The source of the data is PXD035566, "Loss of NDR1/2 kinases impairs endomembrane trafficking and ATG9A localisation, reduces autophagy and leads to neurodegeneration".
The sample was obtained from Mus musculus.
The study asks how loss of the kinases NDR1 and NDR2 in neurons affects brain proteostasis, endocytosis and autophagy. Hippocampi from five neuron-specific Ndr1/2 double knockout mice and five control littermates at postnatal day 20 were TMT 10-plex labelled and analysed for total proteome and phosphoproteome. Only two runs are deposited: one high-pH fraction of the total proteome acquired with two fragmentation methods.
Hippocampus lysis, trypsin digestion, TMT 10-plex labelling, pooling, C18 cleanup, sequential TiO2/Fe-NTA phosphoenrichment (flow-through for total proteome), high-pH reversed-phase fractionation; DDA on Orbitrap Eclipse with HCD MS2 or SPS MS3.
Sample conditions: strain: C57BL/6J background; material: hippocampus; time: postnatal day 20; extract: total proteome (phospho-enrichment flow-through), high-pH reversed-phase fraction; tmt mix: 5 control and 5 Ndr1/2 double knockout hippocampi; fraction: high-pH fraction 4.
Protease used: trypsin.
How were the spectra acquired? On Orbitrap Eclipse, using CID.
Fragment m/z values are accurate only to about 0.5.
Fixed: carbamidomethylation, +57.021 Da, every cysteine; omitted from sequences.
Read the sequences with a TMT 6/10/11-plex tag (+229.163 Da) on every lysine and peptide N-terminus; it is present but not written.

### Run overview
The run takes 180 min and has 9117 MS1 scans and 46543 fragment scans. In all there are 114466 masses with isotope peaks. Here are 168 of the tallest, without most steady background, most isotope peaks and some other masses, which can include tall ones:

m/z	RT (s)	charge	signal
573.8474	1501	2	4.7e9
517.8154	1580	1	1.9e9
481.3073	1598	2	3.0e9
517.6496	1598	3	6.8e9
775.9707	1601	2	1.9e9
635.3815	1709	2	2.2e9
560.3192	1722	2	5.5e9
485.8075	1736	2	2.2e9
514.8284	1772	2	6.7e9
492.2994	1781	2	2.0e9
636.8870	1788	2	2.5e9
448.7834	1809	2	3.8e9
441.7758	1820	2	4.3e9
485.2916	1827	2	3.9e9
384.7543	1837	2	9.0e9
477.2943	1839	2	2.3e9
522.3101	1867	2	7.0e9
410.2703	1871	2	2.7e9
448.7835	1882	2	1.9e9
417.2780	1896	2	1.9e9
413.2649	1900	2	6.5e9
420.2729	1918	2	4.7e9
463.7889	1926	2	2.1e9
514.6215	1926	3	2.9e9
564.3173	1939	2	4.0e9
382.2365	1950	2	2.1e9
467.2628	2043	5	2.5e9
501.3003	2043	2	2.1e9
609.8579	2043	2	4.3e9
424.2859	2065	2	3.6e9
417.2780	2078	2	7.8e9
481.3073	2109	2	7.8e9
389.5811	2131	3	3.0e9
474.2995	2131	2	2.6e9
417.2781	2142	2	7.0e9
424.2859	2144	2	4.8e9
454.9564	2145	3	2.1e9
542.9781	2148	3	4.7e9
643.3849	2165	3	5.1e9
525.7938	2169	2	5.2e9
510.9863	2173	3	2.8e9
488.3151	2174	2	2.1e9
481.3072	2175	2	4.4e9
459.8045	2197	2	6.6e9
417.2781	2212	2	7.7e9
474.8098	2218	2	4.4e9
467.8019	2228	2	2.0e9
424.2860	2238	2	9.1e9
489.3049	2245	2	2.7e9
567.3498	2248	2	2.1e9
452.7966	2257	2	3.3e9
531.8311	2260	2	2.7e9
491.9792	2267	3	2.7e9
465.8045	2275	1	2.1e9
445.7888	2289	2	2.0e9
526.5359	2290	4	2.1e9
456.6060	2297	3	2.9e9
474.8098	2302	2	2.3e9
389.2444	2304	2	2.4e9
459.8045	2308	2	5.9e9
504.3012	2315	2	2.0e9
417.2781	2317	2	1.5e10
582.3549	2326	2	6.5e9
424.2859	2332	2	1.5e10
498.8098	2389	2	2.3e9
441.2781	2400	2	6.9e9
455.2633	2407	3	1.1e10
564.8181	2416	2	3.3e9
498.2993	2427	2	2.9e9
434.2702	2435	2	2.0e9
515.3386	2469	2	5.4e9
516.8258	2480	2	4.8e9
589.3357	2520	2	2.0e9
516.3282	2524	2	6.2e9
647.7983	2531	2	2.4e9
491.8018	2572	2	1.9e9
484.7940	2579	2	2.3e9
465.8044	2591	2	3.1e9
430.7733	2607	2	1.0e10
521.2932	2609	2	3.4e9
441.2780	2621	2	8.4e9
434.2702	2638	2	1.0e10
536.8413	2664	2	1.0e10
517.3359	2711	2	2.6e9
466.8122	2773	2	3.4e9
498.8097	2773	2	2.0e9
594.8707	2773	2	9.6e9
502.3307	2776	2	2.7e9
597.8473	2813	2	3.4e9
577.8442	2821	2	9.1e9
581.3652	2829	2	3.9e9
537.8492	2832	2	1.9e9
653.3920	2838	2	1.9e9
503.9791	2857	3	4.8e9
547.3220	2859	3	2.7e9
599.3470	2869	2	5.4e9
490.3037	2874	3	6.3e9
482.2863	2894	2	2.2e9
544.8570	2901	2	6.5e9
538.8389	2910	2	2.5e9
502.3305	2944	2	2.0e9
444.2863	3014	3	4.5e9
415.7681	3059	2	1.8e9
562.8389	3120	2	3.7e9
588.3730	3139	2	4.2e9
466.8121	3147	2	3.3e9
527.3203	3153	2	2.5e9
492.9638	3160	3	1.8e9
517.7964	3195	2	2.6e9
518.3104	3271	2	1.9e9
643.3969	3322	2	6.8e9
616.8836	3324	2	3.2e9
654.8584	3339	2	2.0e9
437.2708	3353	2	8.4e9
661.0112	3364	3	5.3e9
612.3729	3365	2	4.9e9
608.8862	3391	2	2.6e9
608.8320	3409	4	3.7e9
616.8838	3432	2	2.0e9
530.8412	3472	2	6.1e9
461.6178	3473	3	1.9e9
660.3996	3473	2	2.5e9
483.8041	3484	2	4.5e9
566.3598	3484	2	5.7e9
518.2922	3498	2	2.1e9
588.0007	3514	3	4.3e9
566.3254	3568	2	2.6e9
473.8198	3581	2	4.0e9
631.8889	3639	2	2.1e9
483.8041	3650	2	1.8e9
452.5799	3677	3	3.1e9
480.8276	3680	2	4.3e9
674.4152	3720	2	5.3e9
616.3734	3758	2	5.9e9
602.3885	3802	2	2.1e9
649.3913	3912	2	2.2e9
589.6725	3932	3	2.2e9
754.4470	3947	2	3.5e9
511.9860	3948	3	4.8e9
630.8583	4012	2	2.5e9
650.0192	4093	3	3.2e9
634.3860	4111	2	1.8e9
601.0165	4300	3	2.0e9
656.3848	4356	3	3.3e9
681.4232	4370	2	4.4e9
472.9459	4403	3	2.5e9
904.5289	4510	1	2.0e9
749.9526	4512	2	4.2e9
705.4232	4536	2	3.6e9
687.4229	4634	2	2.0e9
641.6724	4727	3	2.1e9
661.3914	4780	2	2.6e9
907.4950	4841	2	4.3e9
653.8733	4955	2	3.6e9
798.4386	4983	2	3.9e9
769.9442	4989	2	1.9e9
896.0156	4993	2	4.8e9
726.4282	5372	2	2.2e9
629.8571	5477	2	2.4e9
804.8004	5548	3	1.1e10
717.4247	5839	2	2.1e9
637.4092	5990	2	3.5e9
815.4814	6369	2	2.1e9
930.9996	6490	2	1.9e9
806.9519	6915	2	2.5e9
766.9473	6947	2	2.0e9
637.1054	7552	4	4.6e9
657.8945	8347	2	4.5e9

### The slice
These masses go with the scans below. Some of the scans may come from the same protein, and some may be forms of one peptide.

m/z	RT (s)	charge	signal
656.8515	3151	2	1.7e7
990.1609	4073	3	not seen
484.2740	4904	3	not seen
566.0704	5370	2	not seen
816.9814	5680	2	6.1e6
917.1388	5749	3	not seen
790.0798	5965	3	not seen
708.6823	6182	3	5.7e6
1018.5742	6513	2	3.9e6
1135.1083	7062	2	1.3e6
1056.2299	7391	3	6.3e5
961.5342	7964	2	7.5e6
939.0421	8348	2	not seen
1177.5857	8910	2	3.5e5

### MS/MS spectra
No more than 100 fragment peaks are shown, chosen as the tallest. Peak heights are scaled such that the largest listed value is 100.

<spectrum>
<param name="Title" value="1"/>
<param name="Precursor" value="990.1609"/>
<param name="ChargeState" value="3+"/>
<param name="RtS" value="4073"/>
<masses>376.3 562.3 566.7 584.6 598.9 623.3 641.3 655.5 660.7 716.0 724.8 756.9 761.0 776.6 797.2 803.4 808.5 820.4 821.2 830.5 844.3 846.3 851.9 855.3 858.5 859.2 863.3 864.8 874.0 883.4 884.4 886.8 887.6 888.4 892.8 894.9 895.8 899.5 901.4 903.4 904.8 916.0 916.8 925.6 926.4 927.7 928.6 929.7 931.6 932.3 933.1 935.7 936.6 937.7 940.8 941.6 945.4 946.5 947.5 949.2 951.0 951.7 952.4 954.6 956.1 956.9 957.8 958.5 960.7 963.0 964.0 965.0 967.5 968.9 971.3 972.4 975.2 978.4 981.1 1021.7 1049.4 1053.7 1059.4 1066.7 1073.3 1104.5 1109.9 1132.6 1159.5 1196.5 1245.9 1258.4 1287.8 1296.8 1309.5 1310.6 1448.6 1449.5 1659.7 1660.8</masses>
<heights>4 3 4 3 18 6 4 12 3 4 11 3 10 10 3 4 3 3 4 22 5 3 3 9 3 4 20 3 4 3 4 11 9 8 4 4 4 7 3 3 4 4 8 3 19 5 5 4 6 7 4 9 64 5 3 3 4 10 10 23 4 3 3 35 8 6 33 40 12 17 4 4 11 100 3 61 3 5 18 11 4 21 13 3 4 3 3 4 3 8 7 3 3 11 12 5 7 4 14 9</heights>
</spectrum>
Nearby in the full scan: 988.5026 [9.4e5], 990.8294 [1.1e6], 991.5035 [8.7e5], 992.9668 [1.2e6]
Marked peaks: 863.3 [y6], 978.4 [y7], 1049.4 [y8], 1448.6 [y12], 724.8 [y12++], 1659.7 [y14], 830.5 [y14++], 886.8 [y15++], 1059.4 [b7], 1196.5 [b8], 598.9 [b8++], 1309.5 [b9], 655.5 [b9++], 761.0 [b11++], 960.7 [b15++], 1053.7 [b17++], 846.3 [y6-NH3], 1159.5 [y9-H2O], 946.5 [y16-H2O++ or b6], 1296.8 [y22++ or b22++], 1310.6 [b9 M+1], 1449.5 [y12 M+1], 1660.8 [y14 M+1]
Putative IDs: {"M[Oxidation]PETNQLHLPNPSSQADSPSSEK": "99%"}
From: LIM and calponin homology domains-containing protein 1 (Limch1, Q3UH68)

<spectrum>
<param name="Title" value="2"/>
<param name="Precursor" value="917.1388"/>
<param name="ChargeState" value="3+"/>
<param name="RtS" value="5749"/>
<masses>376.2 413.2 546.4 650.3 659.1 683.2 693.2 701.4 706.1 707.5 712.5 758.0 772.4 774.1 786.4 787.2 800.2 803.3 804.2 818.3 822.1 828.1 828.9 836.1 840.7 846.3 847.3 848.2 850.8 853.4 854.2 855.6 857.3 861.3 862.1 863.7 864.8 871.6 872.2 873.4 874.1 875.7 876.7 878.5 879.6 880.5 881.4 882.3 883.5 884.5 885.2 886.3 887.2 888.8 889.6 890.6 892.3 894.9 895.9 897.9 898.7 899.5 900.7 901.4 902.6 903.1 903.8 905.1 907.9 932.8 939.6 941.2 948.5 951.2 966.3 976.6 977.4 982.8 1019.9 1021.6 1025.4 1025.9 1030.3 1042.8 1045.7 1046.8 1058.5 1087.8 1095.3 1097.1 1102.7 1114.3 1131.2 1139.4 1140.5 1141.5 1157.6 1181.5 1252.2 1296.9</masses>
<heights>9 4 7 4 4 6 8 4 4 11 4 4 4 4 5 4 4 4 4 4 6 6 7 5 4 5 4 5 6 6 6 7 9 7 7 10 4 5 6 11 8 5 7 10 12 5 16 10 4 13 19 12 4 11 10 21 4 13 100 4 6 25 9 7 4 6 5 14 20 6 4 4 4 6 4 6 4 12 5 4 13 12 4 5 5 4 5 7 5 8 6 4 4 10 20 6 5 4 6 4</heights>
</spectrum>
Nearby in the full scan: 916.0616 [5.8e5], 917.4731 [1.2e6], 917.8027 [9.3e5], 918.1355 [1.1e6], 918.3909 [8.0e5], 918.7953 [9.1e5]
Marked peaks: 376.2 [y1], 546.4 [y3], 707.5 [b5], 1045.7 [b8], 1046.8 [b8 M+1]
Putative IDs: {"TGVGYPQLSAVM[Oxidation]ECADAAHGLK": "90%"}
From: GMP reductase 2 (Gmpr2, Q99L27)

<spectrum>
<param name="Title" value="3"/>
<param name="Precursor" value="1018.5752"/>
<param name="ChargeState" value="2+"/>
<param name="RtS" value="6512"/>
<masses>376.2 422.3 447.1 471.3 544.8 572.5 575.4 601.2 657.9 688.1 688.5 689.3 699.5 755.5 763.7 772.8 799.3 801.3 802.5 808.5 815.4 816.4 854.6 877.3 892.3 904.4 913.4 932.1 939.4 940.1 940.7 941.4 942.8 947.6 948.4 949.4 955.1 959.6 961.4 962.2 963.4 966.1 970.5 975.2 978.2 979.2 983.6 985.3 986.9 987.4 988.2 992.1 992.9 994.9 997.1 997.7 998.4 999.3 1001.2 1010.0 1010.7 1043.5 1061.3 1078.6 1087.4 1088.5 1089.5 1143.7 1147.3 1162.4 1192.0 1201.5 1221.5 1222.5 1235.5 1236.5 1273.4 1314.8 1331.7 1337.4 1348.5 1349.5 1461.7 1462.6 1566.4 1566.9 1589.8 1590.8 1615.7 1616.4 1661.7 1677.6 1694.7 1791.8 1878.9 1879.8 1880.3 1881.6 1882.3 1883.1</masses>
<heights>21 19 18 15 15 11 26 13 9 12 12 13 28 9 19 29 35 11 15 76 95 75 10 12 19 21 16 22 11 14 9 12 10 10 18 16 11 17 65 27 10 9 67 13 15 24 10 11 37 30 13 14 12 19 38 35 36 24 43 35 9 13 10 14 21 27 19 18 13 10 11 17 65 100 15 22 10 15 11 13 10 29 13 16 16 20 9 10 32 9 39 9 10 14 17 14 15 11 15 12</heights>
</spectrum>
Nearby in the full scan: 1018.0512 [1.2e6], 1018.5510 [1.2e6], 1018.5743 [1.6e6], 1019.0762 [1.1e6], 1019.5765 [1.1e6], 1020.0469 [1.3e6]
Marked peaks: 376.2 [y1], 447.1 [y2], 575.4 [y3], 688.5 [y4], 948.4 [y6], 1221.5 [y9], 471.3 [b2], 572.5 [b3], 815.4 [b5], 959.6 [b7], 1088.5 [b8], 1235.5 [b9], 1348.5 [b10], 1461.7 [b11], 1589.8 [b12], 941.4 [b7-H2O], 1331.7 [b10-NH3], 1010.0 [prec-H2O++], 1089.5 [b8 M+1], 1590.8 [b12 M+1]
Putative IDs: {"LQTQDGSEFLLQAK": "99%"}
From: Spectrin beta chain (Sptbn4, Q8VIE5)

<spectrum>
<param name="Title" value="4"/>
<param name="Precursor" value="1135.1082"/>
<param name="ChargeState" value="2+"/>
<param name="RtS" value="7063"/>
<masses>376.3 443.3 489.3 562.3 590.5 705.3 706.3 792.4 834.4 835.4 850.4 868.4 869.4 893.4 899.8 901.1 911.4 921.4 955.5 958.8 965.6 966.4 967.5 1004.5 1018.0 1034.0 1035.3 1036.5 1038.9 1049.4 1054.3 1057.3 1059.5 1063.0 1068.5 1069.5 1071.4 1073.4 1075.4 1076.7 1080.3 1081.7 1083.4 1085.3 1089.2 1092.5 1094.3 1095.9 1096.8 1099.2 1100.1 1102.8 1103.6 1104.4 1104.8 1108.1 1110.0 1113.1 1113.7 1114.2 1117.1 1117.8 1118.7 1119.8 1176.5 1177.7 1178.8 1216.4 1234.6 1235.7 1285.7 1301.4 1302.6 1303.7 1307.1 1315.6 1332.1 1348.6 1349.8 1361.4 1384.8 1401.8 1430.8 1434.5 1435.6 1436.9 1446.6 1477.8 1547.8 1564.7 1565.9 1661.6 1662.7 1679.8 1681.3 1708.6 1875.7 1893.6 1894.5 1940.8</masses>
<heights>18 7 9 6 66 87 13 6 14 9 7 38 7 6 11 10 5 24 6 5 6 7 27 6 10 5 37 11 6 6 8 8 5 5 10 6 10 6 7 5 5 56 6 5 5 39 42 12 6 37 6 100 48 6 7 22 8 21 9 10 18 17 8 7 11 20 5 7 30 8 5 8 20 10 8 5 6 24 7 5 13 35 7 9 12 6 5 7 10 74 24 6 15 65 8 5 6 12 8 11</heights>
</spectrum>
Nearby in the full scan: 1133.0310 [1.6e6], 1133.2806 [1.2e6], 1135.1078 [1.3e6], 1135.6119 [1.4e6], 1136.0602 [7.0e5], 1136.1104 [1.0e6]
Marked peaks: 376.3 [y1], 489.3 [y2], 590.5 [y3], 868.4 [y5], 967.5 [y6], 1177.7 [y8], 1234.6 [y9], 1348.6 [y10], 1477.8 [y11], 1679.8 [y13], 1940.8 [y15], 443.3 [b2], 792.4 [b5], 921.4 [b6], 1035.3 [b7], 1092.5 [b8], 1302.6 [b10], 1401.8 [b11], 850.4 [y5-H2O], 1075.4 [b8-NH3], 1285.7 [b10-NH3], 562.3 [a3], 893.4 [a6], 705.3 [y4 or b4], 1547.8 [b12-NH3 or y12-NH3], 1564.7 [y12 or b12], 1662.7 [b13-NH3 or y13-NH3], 869.4 [y5 M+1], 1036.5 [b7 M+1], 1178.8 [y8 M+1], 1235.7 [y9 M+1], 1303.7 [b10 M+1], 1349.8 [y10 M+1]
Putative IDs: {"VNFDSENGPIVYDTLK": "99%"}
From: Protein tyrosine phosphatase domain-containing protein 1 (Ptpdc1, Q6NZK8)

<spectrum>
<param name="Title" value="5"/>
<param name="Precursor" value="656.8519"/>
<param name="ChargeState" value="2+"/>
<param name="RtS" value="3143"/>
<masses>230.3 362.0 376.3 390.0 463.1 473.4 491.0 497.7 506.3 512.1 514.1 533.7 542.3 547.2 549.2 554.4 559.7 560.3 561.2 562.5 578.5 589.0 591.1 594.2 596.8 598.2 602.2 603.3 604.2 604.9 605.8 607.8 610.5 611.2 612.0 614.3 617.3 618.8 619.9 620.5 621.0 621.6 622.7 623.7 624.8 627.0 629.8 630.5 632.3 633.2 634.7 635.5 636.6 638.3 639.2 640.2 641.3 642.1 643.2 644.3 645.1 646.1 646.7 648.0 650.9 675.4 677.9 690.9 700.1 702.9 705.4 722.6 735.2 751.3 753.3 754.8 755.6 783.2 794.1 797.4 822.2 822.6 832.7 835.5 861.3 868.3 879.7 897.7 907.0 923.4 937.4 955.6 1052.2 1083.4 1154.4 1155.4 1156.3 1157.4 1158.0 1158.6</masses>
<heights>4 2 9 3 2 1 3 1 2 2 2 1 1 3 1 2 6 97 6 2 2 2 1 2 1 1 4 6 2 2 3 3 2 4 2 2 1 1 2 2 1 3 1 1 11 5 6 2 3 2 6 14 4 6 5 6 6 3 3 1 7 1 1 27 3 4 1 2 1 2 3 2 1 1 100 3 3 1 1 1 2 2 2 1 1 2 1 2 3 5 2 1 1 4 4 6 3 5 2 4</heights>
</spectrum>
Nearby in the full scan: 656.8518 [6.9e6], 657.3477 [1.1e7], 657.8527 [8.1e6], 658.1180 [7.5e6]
Marked peaks: 376.3 [y1], 560.3 [y3], 675.4 [y4], 923.4 [y6], 638.3 [b3], 753.3 [b4], 648.0 [prec-H2O++], 561.2 [y3 M+1]
Putative IDs: {"CTFDPSK": "99%"}
From: Msx2-interacting protein (Spen, Q62504) (or a close relative)

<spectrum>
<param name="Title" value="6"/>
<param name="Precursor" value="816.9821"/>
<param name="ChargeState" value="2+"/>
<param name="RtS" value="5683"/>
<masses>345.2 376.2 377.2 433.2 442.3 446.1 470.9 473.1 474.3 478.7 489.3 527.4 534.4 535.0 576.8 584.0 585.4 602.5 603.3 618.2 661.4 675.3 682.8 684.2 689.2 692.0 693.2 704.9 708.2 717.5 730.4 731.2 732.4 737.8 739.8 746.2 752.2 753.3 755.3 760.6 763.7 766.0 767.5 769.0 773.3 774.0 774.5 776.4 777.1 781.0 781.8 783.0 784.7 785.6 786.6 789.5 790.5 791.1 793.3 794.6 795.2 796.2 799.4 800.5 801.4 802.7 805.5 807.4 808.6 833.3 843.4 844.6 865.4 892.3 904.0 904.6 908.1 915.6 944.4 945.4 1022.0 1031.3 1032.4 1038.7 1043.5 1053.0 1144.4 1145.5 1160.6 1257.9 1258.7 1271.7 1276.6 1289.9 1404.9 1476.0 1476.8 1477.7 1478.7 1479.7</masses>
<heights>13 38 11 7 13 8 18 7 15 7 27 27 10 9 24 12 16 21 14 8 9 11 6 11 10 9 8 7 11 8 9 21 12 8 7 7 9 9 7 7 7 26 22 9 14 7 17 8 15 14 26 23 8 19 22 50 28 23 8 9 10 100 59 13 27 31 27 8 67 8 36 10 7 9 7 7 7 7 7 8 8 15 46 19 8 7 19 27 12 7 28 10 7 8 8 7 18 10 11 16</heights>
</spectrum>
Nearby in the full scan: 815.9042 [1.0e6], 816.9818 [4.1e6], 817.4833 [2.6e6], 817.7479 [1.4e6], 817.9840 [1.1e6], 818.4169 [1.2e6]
Marked peaks: 376.2 [y1], 489.3 [y2], 602.5 [y3], 730.4 [y4], 843.4 [y5], 473.1 [y6++], 345.2 [b1], 474.3 [b2], 689.2 [b4], 1257.9 [b9], 1271.7 [y9-NH3], 773.3 [b5-NH3], 446.1 [a2], 661.4 [a4], 585.4 [b3-NH3 or y3-NH3], 377.2 [y1 M+1]
Putative IDs: {"DEQSTLQLLK": "99%"}
From: Spectrin beta chain (Sptbn4, Q8VIE5)

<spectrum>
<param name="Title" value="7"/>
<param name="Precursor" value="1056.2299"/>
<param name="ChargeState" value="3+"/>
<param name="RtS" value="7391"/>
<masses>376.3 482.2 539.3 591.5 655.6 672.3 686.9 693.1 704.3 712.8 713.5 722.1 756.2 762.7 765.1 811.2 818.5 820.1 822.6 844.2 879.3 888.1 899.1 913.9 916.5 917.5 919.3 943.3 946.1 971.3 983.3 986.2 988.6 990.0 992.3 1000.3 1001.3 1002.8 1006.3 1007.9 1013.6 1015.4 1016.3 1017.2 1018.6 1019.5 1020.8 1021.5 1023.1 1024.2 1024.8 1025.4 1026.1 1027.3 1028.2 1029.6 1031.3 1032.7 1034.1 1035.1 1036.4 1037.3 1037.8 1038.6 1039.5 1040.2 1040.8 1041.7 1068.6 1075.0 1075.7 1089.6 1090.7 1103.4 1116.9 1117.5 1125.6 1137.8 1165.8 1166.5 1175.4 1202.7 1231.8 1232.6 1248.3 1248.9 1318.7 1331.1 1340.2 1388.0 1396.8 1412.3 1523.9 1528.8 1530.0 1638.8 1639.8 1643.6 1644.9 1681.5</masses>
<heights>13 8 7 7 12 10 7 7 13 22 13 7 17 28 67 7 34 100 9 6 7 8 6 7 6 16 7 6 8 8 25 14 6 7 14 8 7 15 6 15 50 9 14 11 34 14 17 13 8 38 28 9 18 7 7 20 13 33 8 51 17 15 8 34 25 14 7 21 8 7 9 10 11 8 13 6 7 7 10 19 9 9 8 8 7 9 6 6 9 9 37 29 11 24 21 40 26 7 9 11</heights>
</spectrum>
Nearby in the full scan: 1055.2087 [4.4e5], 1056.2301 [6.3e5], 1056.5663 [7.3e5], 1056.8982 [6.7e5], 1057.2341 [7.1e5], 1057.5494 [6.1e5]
Marked peaks: 376.3 [y1], 704.3 [y4], 818.5 [y5], 917.5 [y6], 1018.6 [y7], 1089.6 [y8], 1202.7 [y9], 1528.8 [y13], 765.1 [y13++], 822.6 [y14++], 1068.6 [b7], 591.5 [b8++], 655.6 [b9++], 1523.9 [b11], 762.7 [b11++], 1638.8 [b12], 820.1 [b12++], 983.3 [b16++], 1075.0 [b18++], 1125.6 [b19++], 1175.4 [b20++], 888.1 [b14-H2O++], 916.5 [b15-H2O++], 1019.5 [y7 M+1], 1639.8 [b12 M+1]
Putative IDs: {"LLHMESQLQDVDPGGDLATVNSQLK": "99%"}
From: Spectrin beta chain (Sptbn4, Q8VIE5)

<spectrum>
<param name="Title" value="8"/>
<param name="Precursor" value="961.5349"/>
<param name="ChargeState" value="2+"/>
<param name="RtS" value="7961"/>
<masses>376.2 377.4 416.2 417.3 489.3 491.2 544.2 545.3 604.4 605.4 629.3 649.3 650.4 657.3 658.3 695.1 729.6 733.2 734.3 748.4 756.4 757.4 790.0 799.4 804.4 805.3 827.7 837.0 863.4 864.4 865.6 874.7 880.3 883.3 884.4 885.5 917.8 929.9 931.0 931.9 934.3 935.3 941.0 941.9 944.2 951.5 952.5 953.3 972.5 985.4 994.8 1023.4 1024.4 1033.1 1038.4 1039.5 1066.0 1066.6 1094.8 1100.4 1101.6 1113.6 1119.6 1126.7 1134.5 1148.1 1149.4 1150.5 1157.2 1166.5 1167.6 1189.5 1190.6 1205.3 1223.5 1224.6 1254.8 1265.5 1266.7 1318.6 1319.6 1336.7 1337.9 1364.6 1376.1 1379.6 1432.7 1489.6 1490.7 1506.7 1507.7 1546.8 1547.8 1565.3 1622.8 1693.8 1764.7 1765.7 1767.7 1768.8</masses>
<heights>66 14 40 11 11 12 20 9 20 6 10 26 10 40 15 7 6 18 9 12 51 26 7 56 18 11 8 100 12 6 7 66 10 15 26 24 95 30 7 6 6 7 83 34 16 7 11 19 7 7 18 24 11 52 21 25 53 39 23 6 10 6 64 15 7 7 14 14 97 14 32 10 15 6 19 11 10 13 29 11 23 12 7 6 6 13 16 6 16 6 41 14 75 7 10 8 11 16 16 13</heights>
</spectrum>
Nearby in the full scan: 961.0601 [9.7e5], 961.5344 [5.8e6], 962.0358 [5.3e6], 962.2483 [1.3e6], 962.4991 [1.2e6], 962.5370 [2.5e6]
Marked peaks: 376.2 [y1], 491.2 [y2], 604.4 [y3], 804.4 [y5], 951.5 [y6], 1038.4 [y7], 1166.5 [y8], 1506.7 [y11], 416.2 [b2], 544.2 [b3], 657.3 [b4], 756.4 [b5], 884.4 [b6], 1189.5 [b9], 1318.6 [b10], 1546.8 [b12], 1101.6 [b8-NH3], 629.3 [a4], 952.5 [prec-H2O++], 377.4 [y1 M+1], 417.3 [b2 M+1], 545.3 [b3 M+1], 605.4 [y3 M+1], 658.3 [b4 M+1], 757.4 [b5 M+1], 805.3 [y5 M+1]
Putative IDs: {"ADQLVQSFAELDK": "99%"}
From: Spectrin beta chain (Sptbn4, Q8VIE5)

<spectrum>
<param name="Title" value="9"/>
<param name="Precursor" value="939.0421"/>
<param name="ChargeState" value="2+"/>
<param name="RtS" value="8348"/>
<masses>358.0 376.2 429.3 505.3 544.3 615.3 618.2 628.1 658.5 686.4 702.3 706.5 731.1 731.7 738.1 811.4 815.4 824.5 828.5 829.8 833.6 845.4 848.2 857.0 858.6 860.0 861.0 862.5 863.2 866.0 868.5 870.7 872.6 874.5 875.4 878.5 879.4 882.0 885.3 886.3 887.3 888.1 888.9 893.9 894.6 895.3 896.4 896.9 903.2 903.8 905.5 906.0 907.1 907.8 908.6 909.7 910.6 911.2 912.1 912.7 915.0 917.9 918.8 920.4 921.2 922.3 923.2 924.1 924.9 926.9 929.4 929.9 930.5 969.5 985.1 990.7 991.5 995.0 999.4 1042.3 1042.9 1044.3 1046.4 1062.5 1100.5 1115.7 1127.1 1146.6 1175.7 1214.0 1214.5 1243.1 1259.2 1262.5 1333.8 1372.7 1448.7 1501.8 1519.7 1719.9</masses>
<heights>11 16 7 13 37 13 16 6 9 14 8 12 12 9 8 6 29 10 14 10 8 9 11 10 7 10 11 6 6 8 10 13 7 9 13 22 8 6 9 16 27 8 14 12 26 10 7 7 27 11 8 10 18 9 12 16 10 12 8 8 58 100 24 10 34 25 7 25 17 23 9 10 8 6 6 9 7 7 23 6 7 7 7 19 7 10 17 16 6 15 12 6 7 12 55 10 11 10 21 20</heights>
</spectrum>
Marked peaks: 376.2 [y1], 505.3 [y2], 618.2 [y3], 878.5 [y5], 1062.5 [y7], 1262.5 [y9], 1333.8 [y10], 1448.7 [y11], 1519.7 [y12], 358.0 [b1], 429.3 [b2], 544.3 [b3], 615.3 [b4], 686.4 [b5], 815.4 [b6], 886.3 [b7], 999.4 [b8], 1146.6 [b9], 1372.7 [b11], 1501.8 [b12], 929.9 [prec-H2O++], 879.4 [y5 M+1]
Putative IDs: {"QADAAEALFLLEK": "99%"}
From: Protein tyrosine phosphatase domain-containing protein 1 (Ptpdc1, Q6NZK8)

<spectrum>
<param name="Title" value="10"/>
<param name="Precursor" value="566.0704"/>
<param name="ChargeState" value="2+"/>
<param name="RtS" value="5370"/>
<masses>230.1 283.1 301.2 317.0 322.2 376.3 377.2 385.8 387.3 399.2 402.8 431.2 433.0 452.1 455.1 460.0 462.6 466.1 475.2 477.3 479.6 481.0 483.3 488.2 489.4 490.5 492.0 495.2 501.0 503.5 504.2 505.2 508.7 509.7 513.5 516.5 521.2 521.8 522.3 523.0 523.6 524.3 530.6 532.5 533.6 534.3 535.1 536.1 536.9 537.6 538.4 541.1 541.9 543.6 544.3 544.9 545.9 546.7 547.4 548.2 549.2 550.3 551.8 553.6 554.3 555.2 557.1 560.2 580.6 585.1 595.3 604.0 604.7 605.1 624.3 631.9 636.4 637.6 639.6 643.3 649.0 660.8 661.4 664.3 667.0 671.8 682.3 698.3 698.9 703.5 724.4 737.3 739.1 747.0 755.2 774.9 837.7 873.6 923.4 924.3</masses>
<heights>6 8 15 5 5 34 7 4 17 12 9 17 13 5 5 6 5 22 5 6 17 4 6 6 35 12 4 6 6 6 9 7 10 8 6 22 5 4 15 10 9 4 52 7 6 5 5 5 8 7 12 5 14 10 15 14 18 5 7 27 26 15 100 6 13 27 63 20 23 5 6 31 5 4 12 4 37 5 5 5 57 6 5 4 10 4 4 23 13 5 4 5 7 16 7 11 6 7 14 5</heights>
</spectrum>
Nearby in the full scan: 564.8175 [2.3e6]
Marked peaks: no assignments
Putative IDs: no confident match

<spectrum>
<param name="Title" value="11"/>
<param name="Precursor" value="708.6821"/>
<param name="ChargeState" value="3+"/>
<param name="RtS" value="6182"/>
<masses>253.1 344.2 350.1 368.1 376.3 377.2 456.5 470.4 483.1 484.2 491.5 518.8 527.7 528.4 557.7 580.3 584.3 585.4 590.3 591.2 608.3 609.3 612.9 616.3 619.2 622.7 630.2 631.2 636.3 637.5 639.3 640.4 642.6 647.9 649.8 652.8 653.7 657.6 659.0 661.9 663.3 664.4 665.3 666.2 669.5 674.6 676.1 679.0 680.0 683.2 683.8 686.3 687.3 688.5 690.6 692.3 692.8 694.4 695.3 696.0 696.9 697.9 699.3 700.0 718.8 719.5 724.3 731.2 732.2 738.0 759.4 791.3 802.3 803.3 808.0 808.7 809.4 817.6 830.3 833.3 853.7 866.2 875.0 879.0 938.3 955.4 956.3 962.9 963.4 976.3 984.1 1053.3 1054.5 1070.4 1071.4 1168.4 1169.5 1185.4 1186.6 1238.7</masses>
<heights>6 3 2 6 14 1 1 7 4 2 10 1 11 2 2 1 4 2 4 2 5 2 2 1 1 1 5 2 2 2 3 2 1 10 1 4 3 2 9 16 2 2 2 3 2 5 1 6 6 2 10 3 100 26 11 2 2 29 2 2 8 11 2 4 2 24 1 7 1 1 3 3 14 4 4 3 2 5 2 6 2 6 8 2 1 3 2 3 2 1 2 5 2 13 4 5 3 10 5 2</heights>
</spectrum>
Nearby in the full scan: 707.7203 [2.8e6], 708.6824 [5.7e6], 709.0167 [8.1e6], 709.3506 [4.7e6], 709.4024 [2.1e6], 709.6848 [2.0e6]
Marked peaks: no assignments
Putative IDs: not identified

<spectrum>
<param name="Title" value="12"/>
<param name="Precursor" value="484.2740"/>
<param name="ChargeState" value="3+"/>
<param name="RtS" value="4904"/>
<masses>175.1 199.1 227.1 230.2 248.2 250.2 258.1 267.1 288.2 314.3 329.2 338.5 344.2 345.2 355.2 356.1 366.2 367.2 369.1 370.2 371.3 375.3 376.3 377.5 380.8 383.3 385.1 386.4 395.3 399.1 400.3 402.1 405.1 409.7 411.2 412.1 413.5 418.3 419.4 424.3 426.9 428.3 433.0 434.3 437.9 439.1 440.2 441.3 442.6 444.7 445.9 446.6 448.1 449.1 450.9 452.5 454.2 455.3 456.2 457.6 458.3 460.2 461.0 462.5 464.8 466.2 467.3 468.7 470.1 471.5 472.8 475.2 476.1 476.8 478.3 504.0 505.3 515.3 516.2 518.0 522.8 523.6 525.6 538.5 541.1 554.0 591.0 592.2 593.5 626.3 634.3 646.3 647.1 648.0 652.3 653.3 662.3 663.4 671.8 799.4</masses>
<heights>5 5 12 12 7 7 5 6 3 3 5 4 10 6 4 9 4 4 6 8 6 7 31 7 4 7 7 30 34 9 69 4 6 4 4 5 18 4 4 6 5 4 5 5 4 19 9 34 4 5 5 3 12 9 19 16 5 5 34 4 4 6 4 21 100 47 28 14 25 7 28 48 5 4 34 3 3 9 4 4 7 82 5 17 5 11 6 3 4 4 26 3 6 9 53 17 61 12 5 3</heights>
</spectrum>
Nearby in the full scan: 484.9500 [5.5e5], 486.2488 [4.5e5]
Marked peaks: 376.3 [y1], 523.6 [y2], 652.3 [y3], 395.3 [y4++], 468.7 [y5++], 554.0 [y7++], 515.3 [b3], 662.3 [b4], 799.4 [b5], 400.3 [b5++], 464.8 [b6++], 538.5 [b7++], 478.3 [prec-H2O+++], 377.5 [y1 M+1], 516.2 [b3 M+1], 653.3 [y3 M+1], 663.4 [b4 M+1]
Putative IDs: {"DGLFHEFK": "99%"}
From: Msx2-interacting protein (Spen, Q62504) (or a close relative)

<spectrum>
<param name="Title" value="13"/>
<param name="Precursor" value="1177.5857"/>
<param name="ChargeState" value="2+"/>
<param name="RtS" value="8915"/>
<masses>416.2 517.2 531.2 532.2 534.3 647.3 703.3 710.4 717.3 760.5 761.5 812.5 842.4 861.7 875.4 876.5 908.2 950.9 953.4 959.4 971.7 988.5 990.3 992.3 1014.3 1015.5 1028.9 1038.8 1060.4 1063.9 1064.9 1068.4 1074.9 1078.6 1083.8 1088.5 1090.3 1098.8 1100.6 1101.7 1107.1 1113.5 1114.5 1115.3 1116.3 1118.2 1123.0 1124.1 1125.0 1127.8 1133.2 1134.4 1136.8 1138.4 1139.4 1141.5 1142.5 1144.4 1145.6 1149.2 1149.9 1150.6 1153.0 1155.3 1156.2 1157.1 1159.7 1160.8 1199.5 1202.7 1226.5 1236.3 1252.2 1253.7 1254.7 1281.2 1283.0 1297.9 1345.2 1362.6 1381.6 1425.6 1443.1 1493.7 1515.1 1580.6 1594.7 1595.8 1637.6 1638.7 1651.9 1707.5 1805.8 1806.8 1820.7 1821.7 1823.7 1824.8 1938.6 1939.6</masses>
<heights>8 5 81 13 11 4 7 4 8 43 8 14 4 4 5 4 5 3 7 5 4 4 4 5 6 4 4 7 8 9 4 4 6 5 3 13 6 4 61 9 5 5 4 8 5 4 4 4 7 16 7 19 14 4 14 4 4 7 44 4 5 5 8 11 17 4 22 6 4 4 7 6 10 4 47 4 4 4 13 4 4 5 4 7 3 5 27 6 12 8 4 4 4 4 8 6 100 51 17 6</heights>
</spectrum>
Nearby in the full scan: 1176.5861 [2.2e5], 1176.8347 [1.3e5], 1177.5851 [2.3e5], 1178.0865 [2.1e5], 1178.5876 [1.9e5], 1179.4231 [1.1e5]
Marked peaks: 534.3 [y4], 647.3 [y5], 760.5 [y6], 875.4 [y7], 1100.6 [y9], 1199.5 [y10], 1362.6 [y11], 1493.7 [y12], 1637.6 [y14], 1823.7 [y16], 1938.6 [y17], 416.2 [b1], 531.2 [b2], 717.3 [b4], 992.3 [b7], 1155.3 [b8], 1254.7 [b9], 1594.7 [b12], 1820.7 [b14], 517.2 [y4-NH3], 1805.8 [y16-H2O], 1138.4 [b8-NH3], 1226.5 [a9], 532.2 [b2 M+1], 761.5 [y6 M+1], 1101.7 [y9 M+1], 1595.8 [b12 M+1], 1638.7 [y14 M+1], 1821.7 [b14 M+1], 1824.8 [y16 M+1], 1939.6 [y17 M+1]
Putative IDs: {"WN[Deamidated]GEGSMYVPQDLLPVYR": "99%"}
From: Pyridoxal kinase (Pdxk, Q8K183)

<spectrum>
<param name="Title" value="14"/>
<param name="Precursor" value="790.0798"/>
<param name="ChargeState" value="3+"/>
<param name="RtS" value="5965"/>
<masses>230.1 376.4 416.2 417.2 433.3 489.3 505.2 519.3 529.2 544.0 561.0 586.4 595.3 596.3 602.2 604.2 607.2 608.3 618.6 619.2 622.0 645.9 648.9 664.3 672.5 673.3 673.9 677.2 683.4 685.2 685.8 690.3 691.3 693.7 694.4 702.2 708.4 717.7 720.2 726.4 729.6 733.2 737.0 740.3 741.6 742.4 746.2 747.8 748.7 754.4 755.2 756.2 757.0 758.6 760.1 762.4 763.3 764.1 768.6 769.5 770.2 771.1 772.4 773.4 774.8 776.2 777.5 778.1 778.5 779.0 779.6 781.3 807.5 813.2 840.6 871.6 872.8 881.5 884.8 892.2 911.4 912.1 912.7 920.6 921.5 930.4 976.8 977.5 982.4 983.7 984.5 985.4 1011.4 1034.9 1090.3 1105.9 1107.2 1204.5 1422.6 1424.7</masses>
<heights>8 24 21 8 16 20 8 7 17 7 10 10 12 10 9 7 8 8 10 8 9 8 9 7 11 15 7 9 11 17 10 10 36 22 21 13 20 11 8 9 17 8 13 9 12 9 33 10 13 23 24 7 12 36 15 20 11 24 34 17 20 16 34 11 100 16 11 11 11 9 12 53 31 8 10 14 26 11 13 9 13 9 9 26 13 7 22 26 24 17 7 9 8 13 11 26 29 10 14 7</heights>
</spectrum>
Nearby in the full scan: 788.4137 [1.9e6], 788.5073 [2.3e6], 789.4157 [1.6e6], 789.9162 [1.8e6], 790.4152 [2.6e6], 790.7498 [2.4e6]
Marked peaks: 693.7 [y12++], 729.6 [y13++], 807.5 [y15++], 920.6 [y17++], 976.8 [y18++], 416.2 [b2], 529.2 [b3], 755.2 [b5], 911.4 [b7], 982.4 [b8], 673.9 [b12++], 930.4 [b17-H2O++], 417.2 [b2 M+1], 756.2 [b5 M+1]
Putative IDs: {"ADLPEGVAPPGLSPAEFCRR": "90%"}
From: Mitochondrial Rho GTPase 2 (Rhot2, Q8JZN7)

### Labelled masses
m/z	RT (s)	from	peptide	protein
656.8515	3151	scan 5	CTFDPSK	Spen (or a close relative)
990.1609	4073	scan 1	M[Oxidation]PETNQLHLPNPSSQADSPSSEK	Limch1
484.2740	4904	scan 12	DGLFHEFK	Spen (or a close relative)
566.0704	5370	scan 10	unknown	-
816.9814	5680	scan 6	DEQSTLQLLK	Sptbn4
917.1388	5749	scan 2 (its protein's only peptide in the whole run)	TGVGYPQLSAVM[Oxidation]ECADAAHGLK	Gmpr2 (rests on one peptide)
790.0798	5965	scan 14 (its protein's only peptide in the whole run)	ADLPEGVAPPGLSPAEFCRR	Rhot2 (rests on one peptide)
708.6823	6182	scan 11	unknown	-
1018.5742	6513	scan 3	LQTQDGSEFLLQAK	Sptbn4
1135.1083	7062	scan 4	VNFDSENGPIVYDTLK	Ptpdc1
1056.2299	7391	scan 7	LLHMESQLQDVDPGGDLATVNSQLK	Sptbn4
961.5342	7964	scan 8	ADQLVQSFAELDK	Sptbn4
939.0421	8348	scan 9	QADAAEALFLLEK	Ptpdc1
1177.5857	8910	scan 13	WN[Deamidated]GEGSMYVPQDLLPVYR	Pdxk

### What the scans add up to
- Scans 3, 6, 7 and 8: 4 peptides of Spectrin beta chain (Sptbn4, Q8VIE5). These scans cover residues 1408-1420, 1422-1446, 1648-1657 and 2494-2507 of its 2561 residues.
- Scans 4 and 9: 2 peptides of Protein tyrosine phosphatase domain-containing protein 1 (Ptpdc1, Q6NZK8). These scans cover residues 663-675 and 713-728 of its 747 residues.
- Scans 5 and 12: 2 peptides of Msx2-interacting protein (Spen, Q62504). These scans cover residues 354-361 and 2396-2402 of its 3644 residues. Each could also come from a close relative.